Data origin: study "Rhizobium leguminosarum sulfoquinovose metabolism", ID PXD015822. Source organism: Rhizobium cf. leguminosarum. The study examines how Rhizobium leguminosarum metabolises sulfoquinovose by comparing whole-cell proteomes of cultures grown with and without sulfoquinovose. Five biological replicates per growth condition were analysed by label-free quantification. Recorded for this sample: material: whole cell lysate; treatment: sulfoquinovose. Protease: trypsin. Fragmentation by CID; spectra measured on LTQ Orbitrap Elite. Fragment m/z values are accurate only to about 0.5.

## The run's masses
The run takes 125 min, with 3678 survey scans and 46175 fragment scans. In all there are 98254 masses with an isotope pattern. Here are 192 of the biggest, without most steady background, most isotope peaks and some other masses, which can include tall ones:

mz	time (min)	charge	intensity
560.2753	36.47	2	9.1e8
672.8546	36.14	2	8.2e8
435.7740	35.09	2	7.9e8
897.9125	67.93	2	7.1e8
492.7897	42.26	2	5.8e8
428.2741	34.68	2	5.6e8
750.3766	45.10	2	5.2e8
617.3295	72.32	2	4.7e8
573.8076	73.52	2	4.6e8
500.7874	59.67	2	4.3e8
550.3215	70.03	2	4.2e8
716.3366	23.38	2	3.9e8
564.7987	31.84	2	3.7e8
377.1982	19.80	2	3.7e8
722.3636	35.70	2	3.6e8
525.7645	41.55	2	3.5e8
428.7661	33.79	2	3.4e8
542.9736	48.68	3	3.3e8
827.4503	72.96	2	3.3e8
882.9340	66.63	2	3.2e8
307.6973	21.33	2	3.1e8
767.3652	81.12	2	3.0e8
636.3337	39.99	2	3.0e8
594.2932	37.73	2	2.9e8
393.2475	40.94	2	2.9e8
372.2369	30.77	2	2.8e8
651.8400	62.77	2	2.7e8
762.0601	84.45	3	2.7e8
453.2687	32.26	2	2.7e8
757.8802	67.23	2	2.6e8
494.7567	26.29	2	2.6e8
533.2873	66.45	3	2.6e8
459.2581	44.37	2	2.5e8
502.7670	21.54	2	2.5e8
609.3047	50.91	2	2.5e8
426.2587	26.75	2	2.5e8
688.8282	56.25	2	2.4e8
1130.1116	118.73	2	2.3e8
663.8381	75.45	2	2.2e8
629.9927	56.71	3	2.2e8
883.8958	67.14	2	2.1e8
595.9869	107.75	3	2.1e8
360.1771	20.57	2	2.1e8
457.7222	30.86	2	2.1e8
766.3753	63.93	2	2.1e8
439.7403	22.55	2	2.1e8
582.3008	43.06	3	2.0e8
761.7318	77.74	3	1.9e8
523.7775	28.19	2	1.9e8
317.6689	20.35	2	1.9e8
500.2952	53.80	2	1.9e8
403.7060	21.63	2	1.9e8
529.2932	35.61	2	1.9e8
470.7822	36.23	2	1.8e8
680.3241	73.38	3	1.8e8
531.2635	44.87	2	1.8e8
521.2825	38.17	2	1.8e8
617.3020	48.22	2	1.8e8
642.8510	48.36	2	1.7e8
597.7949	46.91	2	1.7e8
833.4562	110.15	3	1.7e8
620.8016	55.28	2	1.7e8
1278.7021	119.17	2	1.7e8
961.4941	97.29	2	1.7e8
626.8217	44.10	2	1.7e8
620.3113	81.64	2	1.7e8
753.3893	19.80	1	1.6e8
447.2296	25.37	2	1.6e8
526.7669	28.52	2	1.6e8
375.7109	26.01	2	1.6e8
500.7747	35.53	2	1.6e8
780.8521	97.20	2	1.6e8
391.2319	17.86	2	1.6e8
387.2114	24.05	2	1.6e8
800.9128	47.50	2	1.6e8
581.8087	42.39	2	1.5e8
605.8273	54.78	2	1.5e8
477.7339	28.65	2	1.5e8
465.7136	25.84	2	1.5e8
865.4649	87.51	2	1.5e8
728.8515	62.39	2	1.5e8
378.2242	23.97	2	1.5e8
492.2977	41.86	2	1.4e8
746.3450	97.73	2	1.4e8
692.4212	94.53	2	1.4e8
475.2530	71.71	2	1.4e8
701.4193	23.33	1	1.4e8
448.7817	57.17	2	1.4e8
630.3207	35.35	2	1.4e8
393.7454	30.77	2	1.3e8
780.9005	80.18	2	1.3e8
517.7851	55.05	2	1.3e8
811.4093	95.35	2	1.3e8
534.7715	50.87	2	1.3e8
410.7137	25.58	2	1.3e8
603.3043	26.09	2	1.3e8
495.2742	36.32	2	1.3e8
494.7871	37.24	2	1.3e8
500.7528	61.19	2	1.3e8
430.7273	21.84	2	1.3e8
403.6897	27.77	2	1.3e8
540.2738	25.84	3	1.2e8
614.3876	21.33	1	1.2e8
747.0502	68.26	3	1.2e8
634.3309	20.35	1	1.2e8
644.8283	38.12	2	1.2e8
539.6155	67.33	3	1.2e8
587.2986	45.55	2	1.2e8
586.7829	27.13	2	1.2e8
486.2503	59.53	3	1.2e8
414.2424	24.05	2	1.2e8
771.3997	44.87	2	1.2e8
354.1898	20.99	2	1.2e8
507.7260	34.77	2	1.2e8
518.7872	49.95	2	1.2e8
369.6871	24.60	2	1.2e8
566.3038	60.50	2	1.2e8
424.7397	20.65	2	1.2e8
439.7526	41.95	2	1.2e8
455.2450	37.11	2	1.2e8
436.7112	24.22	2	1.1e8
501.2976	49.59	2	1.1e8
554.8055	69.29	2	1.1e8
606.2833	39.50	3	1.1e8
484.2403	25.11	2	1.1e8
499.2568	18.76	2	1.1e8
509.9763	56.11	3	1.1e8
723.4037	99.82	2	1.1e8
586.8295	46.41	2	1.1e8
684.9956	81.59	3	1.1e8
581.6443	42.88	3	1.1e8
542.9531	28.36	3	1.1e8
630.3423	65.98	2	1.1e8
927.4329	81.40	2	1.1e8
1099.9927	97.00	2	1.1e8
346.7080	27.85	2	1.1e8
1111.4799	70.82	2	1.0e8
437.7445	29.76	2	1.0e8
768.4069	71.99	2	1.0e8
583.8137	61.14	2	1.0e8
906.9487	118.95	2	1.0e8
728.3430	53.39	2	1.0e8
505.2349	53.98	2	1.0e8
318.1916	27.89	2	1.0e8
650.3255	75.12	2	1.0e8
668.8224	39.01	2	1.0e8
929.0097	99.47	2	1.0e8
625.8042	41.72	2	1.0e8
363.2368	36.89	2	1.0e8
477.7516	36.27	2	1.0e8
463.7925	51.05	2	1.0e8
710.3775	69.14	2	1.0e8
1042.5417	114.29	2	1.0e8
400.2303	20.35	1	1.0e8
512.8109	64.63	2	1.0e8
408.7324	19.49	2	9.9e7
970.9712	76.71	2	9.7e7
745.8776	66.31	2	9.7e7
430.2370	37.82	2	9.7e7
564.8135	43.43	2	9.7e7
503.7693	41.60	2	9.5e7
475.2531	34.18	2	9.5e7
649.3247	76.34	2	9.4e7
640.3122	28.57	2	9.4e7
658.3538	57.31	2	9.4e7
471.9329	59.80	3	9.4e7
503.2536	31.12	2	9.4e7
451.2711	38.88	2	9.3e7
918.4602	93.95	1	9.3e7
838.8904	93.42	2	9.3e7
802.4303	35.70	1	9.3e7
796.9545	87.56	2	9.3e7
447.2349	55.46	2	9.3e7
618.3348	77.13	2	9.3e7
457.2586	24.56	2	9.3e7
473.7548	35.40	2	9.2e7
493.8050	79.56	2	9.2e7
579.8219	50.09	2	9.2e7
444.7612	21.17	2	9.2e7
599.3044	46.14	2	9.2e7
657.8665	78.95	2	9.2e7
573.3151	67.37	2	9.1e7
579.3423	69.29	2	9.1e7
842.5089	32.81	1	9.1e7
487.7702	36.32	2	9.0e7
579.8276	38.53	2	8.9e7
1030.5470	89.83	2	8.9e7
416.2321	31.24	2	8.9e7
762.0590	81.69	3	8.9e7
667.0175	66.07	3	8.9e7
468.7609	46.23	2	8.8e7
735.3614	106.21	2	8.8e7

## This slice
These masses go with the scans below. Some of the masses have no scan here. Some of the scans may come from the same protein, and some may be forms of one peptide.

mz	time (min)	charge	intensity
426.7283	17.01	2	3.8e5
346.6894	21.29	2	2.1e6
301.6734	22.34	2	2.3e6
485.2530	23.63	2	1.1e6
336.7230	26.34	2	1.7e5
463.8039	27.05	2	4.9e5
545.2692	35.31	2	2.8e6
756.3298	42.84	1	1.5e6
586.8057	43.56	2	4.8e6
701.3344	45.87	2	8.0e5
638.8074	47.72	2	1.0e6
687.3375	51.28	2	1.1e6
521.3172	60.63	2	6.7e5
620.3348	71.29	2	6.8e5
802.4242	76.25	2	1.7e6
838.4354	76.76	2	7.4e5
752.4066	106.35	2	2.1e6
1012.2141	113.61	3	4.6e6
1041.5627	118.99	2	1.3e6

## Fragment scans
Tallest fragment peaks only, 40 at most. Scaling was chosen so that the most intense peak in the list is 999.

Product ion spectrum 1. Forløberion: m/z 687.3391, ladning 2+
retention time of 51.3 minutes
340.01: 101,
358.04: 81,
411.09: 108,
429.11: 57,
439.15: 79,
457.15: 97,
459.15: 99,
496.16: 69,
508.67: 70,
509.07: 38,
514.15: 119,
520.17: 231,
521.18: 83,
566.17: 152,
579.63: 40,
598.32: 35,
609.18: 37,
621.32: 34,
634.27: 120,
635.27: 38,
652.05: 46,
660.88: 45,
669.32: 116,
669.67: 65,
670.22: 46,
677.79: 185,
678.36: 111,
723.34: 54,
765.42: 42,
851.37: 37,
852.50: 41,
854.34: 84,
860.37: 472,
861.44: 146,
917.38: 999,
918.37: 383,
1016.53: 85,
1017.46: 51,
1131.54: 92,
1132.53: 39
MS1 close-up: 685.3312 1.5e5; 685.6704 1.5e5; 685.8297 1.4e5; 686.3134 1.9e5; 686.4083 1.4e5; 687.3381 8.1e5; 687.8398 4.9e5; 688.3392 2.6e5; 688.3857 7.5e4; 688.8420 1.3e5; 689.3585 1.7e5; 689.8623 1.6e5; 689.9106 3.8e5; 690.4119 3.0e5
Hits:
* EIDVGPENPTFR: 0.99
From: Oxidoreductase family, NAD-binding Rossmann fold protein (DLJ82_0155, A0A2Z4Y9N0, Rhizobium leguminosarum)
Peak identities: {"b3-H2O": 340.01, "b3": 358.04, "a4": 429.11, "b4-H2O": 439.15, "b4": 457.15, "y8^2+": 459.15, "b5-H2O": 496.16, "y9^2+": 508.67, "b5": 514.15, "y4": 520.17, "y4 isotope": 521.18, "y10^2+": 566.17, "y5": 634.27, "y5 isotope": 635.27, "prec-H2O^2+": 678.36, "b8": 854.34, "y7": 860.37, "y7 isotope": 861.44, "y8": 917.38, "y8 isotope": 918.37, "y9": 1016.53, "y9 isotope": 1017.46, "y10": 1131.54, "y10 isotope": 1132.53}

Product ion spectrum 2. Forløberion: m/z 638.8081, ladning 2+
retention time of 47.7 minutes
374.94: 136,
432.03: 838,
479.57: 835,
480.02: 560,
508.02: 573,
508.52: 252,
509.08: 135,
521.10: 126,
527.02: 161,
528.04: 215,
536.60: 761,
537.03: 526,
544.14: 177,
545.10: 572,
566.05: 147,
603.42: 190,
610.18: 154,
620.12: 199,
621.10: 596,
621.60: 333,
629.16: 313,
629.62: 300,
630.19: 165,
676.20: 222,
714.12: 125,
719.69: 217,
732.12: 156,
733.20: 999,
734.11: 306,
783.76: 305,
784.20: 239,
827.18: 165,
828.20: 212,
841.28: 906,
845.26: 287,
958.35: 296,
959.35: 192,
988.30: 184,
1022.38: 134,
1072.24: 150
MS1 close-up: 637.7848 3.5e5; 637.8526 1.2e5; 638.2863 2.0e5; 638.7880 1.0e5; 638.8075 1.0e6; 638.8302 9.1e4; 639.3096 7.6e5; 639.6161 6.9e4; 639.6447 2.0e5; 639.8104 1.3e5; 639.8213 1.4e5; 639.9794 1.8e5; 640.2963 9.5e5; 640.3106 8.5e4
Hits:
* GFGGPQGMLGAER: 0.99
From: Xanthine dehydrogenase molybdopterin binding subunit (B5P46_16630, A0A4Q1TX72, Rhizobium leguminosarum)
Peak identities: {"y3": 374.94, "y4": 432.03, "y9^2+": 479.57, "y10^2+": 508.02, "y11^2+": 536.60, "b6": 544.14, "y5": 545.10, "y12^2+": 610.18, "prec-H2O^2+": 629.62, "y6": 676.20, "b8-H2O": 714.12, "b8": 732.12, "y7": 733.20, "y7 isotope": 734.11, "b9-H2O": 827.18, "b9-NH3": 828.20, "b9": 845.26, "y9": 958.35, "y9 isotope": 959.35, "y11": 1072.24}

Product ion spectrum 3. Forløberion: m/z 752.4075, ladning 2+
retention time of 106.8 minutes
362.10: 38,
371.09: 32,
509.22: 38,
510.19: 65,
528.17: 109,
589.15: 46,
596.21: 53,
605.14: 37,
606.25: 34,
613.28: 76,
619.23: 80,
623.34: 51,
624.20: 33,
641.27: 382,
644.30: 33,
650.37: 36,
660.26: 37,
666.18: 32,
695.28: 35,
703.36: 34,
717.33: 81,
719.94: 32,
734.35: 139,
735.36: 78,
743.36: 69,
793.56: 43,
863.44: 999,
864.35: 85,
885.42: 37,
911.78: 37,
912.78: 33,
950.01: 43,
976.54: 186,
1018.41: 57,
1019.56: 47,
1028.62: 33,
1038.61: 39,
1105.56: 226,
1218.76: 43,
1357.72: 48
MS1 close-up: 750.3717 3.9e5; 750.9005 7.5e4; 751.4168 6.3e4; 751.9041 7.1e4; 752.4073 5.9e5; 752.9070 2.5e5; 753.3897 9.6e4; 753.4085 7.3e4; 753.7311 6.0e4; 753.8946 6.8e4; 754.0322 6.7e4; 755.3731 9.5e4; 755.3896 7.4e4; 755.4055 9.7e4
Hits:
* VGEIEIPFPDFIK: 0.99
From: Xanthine dehydrogenase molybdopterin binding subunit (B5P46_16630, A0A4Q1TX72, Rhizobium leguminosarum)
Peak identities: {"b5-H2O": 510.19, "b5": 528.17, "a6": 613.28, "y5": 619.23, "b6-H2O": 623.34, "b6": 641.27, "prec-H2O^2+": 743.36, "y7": 863.44, "y7 isotope": 864.35, "b8": 885.42, "y8": 976.54, "y9": 1105.56, "y10": 1218.76, "b12": 1357.72}

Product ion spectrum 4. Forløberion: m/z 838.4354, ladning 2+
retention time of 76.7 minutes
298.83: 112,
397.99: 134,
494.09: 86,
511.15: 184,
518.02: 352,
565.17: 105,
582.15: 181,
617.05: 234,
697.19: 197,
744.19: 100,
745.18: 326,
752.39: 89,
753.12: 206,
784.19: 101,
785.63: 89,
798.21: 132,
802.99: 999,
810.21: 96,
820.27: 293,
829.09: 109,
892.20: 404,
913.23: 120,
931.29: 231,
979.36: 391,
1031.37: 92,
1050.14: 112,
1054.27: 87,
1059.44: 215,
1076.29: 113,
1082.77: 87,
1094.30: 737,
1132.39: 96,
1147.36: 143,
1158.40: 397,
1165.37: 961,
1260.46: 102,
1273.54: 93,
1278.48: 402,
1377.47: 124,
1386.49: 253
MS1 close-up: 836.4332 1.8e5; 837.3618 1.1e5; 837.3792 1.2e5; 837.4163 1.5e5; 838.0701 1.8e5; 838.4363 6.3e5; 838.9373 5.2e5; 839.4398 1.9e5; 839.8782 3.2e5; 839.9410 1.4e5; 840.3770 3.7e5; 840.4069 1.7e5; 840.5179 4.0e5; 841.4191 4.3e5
Hits:
* VAQVLADSFQVDIDR: 0.99
From: Xanthine dehydrogenase molybdopterin binding subunit (B5P46_16630, A0A4Q1TX72, Rhizobium leguminosarum)
Peak identities: {"b3": 298.83, "b4": 397.99, "b5-NH3": 494.09, "b5": 511.15, "y4": 518.02, "b6-NH3": 565.17, "b6": 582.15, "y5": 617.05, "b7": 697.19, "y13-H2O^2+": 744.19, "y6": 745.18, "y13^2+": 753.12, "b8": 784.19, "prec-H2O^2+": 829.09, "y7": 892.20, "b9-H2O": 913.23, "b9": 931.29, "y8": 979.36, "a10": 1031.37, "b10": 1059.44, "y9-H2O": 1076.29, "y9": 1094.30, "y10-H2O": 1147.36, "b11": 1158.40, "y10": 1165.37, "y11-H2O": 1260.46, "b12": 1273.54, "y11": 1278.48, "y12": 1377.47, "b13": 1386.49}

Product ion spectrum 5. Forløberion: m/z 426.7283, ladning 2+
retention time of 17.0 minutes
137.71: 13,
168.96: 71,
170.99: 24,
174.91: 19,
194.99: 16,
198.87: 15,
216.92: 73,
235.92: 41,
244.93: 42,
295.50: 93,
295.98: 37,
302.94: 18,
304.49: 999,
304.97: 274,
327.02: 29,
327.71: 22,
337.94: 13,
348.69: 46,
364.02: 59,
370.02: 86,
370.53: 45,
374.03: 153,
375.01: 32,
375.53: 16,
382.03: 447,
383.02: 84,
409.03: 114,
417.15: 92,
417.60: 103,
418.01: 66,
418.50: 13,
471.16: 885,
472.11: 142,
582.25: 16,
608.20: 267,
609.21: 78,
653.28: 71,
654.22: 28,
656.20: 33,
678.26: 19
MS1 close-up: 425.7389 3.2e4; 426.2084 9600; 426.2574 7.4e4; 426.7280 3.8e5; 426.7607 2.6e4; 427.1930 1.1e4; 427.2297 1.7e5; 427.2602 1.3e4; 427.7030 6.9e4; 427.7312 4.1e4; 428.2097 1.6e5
Hits:
* LMHPAQR: 0.99
From: pyridoxal kinase (pdxY, A0A7Y2R211, Rhizobium laguerreae)
Peak identities: {"a2": 216.92, "y4^2+": 235.92, "b2": 244.93, "y5^2+": 304.49, "b3-H2O": 364.02, "y6^2+": 370.02, "y3": 374.03, "y3 isotope": 375.01, "b3": 382.03, "b3 isotope": 383.02, "prec-H2O^2+": 417.60, "y4": 471.16, "y4 isotope": 472.11, "y5": 608.20, "y5 isotope": 609.21}

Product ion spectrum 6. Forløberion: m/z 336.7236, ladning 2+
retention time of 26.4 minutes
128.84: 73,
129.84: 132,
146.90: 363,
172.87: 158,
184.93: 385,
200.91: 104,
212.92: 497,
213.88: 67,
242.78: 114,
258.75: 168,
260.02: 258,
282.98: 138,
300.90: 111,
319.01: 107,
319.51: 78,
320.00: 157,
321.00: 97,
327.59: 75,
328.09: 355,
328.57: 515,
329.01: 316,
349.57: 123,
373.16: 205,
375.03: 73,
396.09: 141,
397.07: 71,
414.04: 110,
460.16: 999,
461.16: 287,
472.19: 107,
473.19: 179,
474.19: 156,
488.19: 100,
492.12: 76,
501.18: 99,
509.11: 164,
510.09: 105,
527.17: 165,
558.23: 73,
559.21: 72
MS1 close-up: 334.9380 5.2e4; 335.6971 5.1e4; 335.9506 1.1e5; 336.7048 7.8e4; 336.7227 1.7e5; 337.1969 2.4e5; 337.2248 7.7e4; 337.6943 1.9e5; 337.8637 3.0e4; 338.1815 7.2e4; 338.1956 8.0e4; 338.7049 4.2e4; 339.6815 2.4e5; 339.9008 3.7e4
Hits: unidentified

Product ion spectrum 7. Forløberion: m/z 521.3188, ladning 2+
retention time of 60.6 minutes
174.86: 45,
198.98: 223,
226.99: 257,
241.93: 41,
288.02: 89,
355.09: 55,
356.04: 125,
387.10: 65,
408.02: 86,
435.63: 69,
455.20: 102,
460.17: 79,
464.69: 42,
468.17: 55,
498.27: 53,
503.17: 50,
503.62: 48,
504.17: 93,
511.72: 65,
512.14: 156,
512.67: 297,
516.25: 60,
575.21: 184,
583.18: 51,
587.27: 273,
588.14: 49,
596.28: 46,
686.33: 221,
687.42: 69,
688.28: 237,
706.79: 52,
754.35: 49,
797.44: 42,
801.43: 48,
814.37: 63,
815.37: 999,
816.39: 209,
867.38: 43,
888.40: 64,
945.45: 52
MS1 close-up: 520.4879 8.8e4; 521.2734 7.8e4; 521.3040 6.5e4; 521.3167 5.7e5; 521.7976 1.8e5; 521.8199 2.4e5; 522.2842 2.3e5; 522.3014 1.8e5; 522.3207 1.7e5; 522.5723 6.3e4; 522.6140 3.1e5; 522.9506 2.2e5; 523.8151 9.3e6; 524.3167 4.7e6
Hits:
* IIEVAEVIR: 0.99
From: Oxidoreductase family, NAD-binding Rossmann fold protein (DLJ82_0155, A0A2Z4Y9N0, Rhizobium leguminosarum)
Peak identities: {"a2": 198.98, "b2": 226.99, "y2": 288.02, "b3": 356.04, "y3": 387.10, "y7^2+": 408.02, "b4": 455.20, "y8^2+": 464.69, "prec-H2O^2+": 512.14, "y4": 516.25, "y5": 587.27, "y5 isotope": 588.14, "y6": 686.33, "y6 isotope": 687.42, "b7": 754.35, "y7-H2O": 797.44, "y7": 815.37, "y7 isotope": 816.39, "b8": 867.38}

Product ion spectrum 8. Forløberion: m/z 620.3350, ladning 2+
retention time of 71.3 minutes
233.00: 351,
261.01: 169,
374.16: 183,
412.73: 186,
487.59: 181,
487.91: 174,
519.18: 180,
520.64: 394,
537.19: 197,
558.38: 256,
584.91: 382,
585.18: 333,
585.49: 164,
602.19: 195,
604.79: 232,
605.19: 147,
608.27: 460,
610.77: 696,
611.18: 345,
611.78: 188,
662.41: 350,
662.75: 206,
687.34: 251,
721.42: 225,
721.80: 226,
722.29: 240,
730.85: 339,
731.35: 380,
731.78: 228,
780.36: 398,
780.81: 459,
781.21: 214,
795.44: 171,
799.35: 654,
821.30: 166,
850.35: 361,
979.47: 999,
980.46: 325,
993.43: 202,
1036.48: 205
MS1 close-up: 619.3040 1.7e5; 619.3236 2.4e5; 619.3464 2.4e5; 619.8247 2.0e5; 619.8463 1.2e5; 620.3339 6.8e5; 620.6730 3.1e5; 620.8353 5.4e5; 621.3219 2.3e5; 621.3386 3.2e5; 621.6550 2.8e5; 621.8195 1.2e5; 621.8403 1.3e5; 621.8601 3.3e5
Hits:
* FIEEIAYAVGK: 0.99
From: Xanthine dehydrogenase molybdopterin binding subunit (B5P46_16630, A0A4Q1TX72, Rhizobium leguminosarum)
Peak identities: {"a2": 233.00, "b2": 261.01, "y4": 374.16, "b4": 519.18, "y5": 537.19, "y6": 608.27, "prec-H2O^2+": 611.18, "y7": 721.42, "y8": 850.35, "y9": 979.47, "y9 isotope": 980.46, "b9": 1036.48}

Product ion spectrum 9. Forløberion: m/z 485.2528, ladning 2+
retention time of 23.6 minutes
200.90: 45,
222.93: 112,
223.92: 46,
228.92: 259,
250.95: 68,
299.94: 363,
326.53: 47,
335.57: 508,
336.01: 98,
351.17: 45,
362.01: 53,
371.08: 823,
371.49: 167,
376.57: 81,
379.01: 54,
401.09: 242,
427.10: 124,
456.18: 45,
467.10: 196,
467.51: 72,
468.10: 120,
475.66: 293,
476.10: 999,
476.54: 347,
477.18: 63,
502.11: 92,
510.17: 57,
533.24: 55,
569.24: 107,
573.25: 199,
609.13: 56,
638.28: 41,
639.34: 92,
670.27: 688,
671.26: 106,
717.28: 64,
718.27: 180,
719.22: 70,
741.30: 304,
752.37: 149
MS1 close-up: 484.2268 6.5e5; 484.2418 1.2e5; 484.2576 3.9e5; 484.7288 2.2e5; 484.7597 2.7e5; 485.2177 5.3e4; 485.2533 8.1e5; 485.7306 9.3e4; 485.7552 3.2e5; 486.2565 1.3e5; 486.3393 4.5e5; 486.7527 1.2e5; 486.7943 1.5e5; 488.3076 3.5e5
Hits:
* LDAPATPER: 0.99
From: Xanthine dehydrogenase molybdopterin binding subunit (B5P46_16630, A0A4Q1TX72, Rhizobium leguminosarum)
Peak identities: {"b2": 228.92, "b3": 299.94, "y6-H2O^2+": 326.53, "y6^2+": 335.57, "y7^2+": 371.08, "b4-H2O": 379.01, "y3": 401.09, "prec-H2O^2+": 476.10, "y4": 502.11, "b6": 569.24, "y5": 573.25, "a7": 638.28, "y6": 670.27, "y6 isotope": 671.26, "y7": 741.30}

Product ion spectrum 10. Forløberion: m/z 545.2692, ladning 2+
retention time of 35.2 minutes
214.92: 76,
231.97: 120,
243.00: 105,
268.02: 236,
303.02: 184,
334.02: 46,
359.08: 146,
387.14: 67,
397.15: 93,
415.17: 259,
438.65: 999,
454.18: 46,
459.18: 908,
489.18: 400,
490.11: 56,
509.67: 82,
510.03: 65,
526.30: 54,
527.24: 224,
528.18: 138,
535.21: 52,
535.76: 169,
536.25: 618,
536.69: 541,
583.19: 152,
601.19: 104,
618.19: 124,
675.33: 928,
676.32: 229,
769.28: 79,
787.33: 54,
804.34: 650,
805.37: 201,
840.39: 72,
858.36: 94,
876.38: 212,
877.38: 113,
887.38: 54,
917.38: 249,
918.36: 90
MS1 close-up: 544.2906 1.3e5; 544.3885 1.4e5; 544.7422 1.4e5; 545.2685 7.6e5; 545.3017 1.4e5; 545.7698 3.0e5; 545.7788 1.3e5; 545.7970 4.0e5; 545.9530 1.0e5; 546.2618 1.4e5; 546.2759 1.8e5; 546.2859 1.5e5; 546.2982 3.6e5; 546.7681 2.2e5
Hits:
* ATIEGEWAGR: 0.99
From: Glyoxalase (A4A59_13000, A0A154IPP1, Rhizobium leguminosarum)
Peak identities: {"y2": 231.97, "b3-H2O": 268.02, "y3": 303.02, "a4": 387.14, "b4-H2O": 397.15, "b4": 415.17, "b5-H2O": 454.18, "y8^2+": 459.18, "y4": 489.18, "y4 isotope": 490.11, "y9^2+": 509.67, "prec-H2O^2+": 536.25, "b6-H2O": 583.19, "b6": 601.19, "y5": 618.19, "y6": 675.33, "y6 isotope": 676.32, "b7-H2O": 769.28, "b7": 787.33, "y7": 804.34, "y7 isotope": 805.37, "b8-H2O": 840.39, "b8": 858.36, "a9": 887.38, "y8": 917.38, "y8 isotope": 918.36}

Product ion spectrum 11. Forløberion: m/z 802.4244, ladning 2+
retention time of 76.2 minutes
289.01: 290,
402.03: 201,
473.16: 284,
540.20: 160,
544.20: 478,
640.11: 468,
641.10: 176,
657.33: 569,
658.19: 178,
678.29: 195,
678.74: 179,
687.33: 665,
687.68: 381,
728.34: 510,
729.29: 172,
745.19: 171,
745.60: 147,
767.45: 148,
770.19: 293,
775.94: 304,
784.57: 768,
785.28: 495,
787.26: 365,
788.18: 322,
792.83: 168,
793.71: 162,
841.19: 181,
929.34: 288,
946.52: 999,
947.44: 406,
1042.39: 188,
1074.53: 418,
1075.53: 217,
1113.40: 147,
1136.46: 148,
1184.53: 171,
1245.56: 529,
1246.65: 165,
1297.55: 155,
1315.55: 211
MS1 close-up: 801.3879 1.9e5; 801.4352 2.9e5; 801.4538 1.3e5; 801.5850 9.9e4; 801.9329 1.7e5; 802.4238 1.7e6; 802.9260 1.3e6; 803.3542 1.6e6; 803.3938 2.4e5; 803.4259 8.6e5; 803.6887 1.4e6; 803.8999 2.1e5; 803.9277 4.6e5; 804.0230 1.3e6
Hits:
* ETQGNQFAALAAIAAK: 0.99
From: Xanthine dehydrogenase molybdopterin binding subunit (B5P46_16630, A0A4Q1TX72, Rhizobium leguminosarum)
Peak identities: {"y3": 289.01, "y4": 402.03, "y5": 473.16, "y6": 544.20, "b6-H2O": 640.11, "y7": 657.33, "b6": 658.19, "y14^2+": 687.33, "y8": 728.34, "y8 isotope": 729.29, "b7-H2O": 787.26, "b9-H2O": 929.34, "y10": 946.52, "y10 isotope": 947.44, "b10-H2O": 1042.39, "y11": 1074.53, "y11 isotope": 1075.53, "b11-H2O": 1113.40, "b12-H2O": 1184.53, "y13": 1245.56, "y13 isotope": 1246.65, "b13-H2O": 1297.55, "b13": 1315.55}

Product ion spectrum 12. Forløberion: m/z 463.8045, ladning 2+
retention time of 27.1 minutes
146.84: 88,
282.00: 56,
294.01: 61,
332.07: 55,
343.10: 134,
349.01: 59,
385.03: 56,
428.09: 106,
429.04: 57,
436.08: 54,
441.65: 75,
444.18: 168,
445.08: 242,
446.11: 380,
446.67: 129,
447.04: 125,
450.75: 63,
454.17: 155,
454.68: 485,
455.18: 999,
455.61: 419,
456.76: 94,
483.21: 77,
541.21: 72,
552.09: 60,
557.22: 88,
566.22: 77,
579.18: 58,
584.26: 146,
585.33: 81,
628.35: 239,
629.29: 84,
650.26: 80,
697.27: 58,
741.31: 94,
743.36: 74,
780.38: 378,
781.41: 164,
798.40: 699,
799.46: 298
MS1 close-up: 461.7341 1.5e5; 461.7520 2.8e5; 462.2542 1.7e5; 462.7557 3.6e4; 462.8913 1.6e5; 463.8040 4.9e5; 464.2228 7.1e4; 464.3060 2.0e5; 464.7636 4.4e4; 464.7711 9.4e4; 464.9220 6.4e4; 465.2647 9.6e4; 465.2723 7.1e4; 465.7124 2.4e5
Hits:
* KGIALTPVK: 0.99
From: Xanthine dehydrogenase molybdopterin binding subunit (B5P46_16630, A0A4Q1TX72, Rhizobium leguminosarum)
Peak identities: {"b3-NH3": 282.00, "y3": 343.10, "y4": 444.18, "prec-H2O^2+": 454.68, "b5": 483.21, "y5": 557.22, "b6-H2O": 566.22, "b6": 584.26, "y6": 628.35, "y6 isotope": 629.29, "y7": 741.31, "b8": 780.38, "y8": 798.40, "y8 isotope": 799.46}

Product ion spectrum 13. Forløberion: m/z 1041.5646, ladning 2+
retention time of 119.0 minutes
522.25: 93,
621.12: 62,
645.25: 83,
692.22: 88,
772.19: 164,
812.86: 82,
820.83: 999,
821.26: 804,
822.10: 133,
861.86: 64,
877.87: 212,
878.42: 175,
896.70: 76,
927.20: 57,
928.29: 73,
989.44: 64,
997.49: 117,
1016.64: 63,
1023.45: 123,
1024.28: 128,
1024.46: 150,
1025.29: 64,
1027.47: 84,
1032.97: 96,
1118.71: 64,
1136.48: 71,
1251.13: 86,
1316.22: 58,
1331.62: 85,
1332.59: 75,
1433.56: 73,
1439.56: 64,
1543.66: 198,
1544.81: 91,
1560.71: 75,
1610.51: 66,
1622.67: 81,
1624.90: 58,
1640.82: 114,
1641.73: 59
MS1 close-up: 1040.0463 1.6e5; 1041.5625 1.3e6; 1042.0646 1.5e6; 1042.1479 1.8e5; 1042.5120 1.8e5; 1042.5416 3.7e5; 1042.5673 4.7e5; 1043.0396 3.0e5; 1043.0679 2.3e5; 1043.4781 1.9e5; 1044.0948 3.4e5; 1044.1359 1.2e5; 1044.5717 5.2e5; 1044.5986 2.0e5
Hits:
* VVENPPN[Deamidated]GLGDLLAAVFLSR: 0.40
* VVENPPN[Deamidated]GLGDLIAAVFLSR: 0.40
The sequence fits with Ile and with Leu.
From: pyridoxal kinase (pdxY, A0A7Y2R211, Rhizobium laguerreae)
Peak identities (first sequence): {"y4": 522.25, "y5": 621.12, "y6": 692.22, "y15^2+": 772.19, "y16^2+": 820.83, "y17^2+": 877.87, "y9": 989.44, "y13": 1331.62, "y13 isotope": 1332.59, "a15": 1433.56, "y15 or b16-NH3": 1543.66, "b16": 1560.71, "y16": 1640.82, "y16 isotope": 1641.73}

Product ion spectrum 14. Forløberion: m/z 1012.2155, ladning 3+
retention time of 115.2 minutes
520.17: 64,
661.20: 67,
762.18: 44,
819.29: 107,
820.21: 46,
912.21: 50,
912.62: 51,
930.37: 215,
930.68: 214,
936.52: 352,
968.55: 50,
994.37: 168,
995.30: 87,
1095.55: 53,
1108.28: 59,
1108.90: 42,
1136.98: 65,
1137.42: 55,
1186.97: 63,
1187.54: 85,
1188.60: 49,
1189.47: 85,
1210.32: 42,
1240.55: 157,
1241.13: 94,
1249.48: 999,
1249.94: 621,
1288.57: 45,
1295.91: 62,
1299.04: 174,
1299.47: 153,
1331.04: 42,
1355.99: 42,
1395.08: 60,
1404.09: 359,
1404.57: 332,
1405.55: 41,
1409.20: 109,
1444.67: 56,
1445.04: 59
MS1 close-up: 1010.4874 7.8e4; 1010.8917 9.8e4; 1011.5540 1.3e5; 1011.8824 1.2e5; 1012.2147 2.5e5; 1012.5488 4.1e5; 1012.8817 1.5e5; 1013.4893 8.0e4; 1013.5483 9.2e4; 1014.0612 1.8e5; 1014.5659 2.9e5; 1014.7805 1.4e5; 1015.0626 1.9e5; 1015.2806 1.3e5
Hits: not identified

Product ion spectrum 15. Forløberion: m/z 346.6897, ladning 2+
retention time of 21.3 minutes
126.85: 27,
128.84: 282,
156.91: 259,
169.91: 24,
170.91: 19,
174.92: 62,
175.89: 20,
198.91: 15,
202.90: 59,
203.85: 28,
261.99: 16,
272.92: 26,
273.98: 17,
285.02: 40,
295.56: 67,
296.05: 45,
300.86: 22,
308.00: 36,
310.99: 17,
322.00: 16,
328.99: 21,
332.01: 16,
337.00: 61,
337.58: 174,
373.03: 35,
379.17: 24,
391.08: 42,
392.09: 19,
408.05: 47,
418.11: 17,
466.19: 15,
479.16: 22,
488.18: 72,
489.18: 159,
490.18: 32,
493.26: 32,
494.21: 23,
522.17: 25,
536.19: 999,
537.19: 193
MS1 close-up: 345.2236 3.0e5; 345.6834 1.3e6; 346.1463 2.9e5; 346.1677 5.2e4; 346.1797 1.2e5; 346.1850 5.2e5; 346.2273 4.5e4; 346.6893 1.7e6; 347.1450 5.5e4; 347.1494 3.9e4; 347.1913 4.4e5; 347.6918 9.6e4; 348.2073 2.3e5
Hits:
* LGGGFGGK: 0.60
* IGGGFGGK: 0.15
The sequence fits with Ile and with Leu.
From: a variant or close relative of Xanthine dehydrogenase molybdopterin binding subunit (B5P46_16630, A0A4Q1TX72, Rhizobium leguminosarum), if the peptide is right
Peak identities (first sequence): {"b4": 285.02, "prec-H2O^2+": 337.58, "y4-NH3": 391.08, "y4": 408.05, "b6": 489.18, "b6 isotope": 490.18, "y6": 522.17}

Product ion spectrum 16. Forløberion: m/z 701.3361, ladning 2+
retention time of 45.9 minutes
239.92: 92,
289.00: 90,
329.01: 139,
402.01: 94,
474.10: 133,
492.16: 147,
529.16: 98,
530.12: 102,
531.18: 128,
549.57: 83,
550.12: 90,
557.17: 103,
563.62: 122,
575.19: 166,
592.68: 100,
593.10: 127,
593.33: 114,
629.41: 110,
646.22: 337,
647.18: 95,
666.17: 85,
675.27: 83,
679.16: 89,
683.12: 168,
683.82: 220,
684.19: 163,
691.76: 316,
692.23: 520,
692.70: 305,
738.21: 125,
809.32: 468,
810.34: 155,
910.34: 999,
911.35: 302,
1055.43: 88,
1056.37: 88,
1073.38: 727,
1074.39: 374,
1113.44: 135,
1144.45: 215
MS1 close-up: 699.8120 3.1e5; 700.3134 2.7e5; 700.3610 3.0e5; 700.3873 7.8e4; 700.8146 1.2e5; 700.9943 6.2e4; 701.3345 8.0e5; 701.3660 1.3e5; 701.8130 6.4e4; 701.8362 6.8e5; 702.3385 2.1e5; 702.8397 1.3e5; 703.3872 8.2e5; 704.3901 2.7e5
Hits:
* GSIAYTYDEINR: 0.99
From: Oxidoreductase family, NAD-binding Rossmann fold protein (DLJ82_0155, A0A2Z4Y9N0, Rhizobium leguminosarum)
Peak identities: {"y2": 289.00, "b4": 329.01, "b5-H2O": 474.10, "b5": 492.16, "y4": 531.18, "b6-H2O": 575.19, "b6": 593.10, "y10^2+": 629.41, "y5": 646.22, "y5 isotope": 647.18, "prec-H2O^2+": 692.23, "b7-H2O": 738.21, "y6": 809.32, "y6 isotope": 810.34, "y7": 910.34, "y7 isotope": 911.35, "y8-H2O": 1055.43, "y8-NH3": 1056.37, "y8": 1073.38, "y8 isotope": 1074.39, "b10": 1113.44, "y9": 1144.45}

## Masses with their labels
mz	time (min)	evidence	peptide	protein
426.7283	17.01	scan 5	LMHPAQR	pdxY
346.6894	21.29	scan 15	LGGGFGGK (uncertain)	a variant or close relative of Xanthine dehydrogenase molybdopterin binding subunit (A0A4Q1TX72), if the peptide is right
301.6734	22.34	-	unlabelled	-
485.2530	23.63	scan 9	LDAPATPER	Xanthine dehydrogenase molybdopterin binding subunit (A0A4Q1TX72)
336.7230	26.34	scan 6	unlabelled	-
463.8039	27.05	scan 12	KGIALTPVK	Xanthine dehydrogenase molybdopterin binding subunit (A0A4Q1TX72)
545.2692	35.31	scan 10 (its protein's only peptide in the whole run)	ATIEGEWAGR	Glyoxalase (A0A154IPP1) (rests on one peptide)
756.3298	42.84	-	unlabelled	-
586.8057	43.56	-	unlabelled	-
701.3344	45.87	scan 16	GSIAYTYDEINR	Oxidoreductase family, NAD-binding Rossmann fold protein (A0A2Z4Y9N0)
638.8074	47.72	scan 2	GFGGPQGMLGAER	Xanthine dehydrogenase molybdopterin binding subunit (A0A4Q1TX72)
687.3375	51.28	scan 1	EIDVGPENPTFR	Oxidoreductase family, NAD-binding Rossmann fold protein (A0A2Z4Y9N0)
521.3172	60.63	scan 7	IIEVAEVIR	Oxidoreductase family, NAD-binding Rossmann fold protein (A0A2Z4Y9N0)
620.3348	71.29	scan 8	FIEEIAYAVGK	Xanthine dehydrogenase molybdopterin binding subunit (A0A4Q1TX72)
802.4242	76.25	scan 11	ETQGNQFAALAAIAAK	Xanthine dehydrogenase molybdopterin binding subunit (A0A4Q1TX72)
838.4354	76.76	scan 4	VAQVLADSFQVDIDR	Xanthine dehydrogenase molybdopterin binding subunit (A0A4Q1TX72)
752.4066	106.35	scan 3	VGEIEIPFPDFIK	Xanthine dehydrogenase molybdopterin binding subunit (A0A4Q1TX72)
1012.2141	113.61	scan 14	unlabelled	-
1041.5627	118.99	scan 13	VVENPPN[Deamidated]GLGDLLAAVFLSR (I or L uncertain)	pdxY

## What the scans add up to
- Scans 1, 7 and 16: 3 peptides of Oxidoreductase family, NAD-binding Rossmann fold protein (DLJ82_0155, A0A2Z4Y9N0, Rhizobium leguminosarum). These scans cover residues 285-296, 313-324 and 341-349 of its 392 residues.
- Scans 2, 3, 4, 8, 9, 11 and 12: 7 peptides of Xanthine dehydrogenase molybdopterin binding subunit (B5P46_16630, A0A4Q1TX72, Rhizobium leguminosarum). These scans cover residues 248-263, 359-382, 446-454, 496-510, 575-587 and 760-768 of its 780 residues. Scan 15 may belong here too.
- Scans 5 and 13: 2 peptides of pyridoxal kinase (pdxY, A0A7Y2R211, Rhizobium laguerreae). These scans cover residues 209-228 and 282-288 of its 291 residues.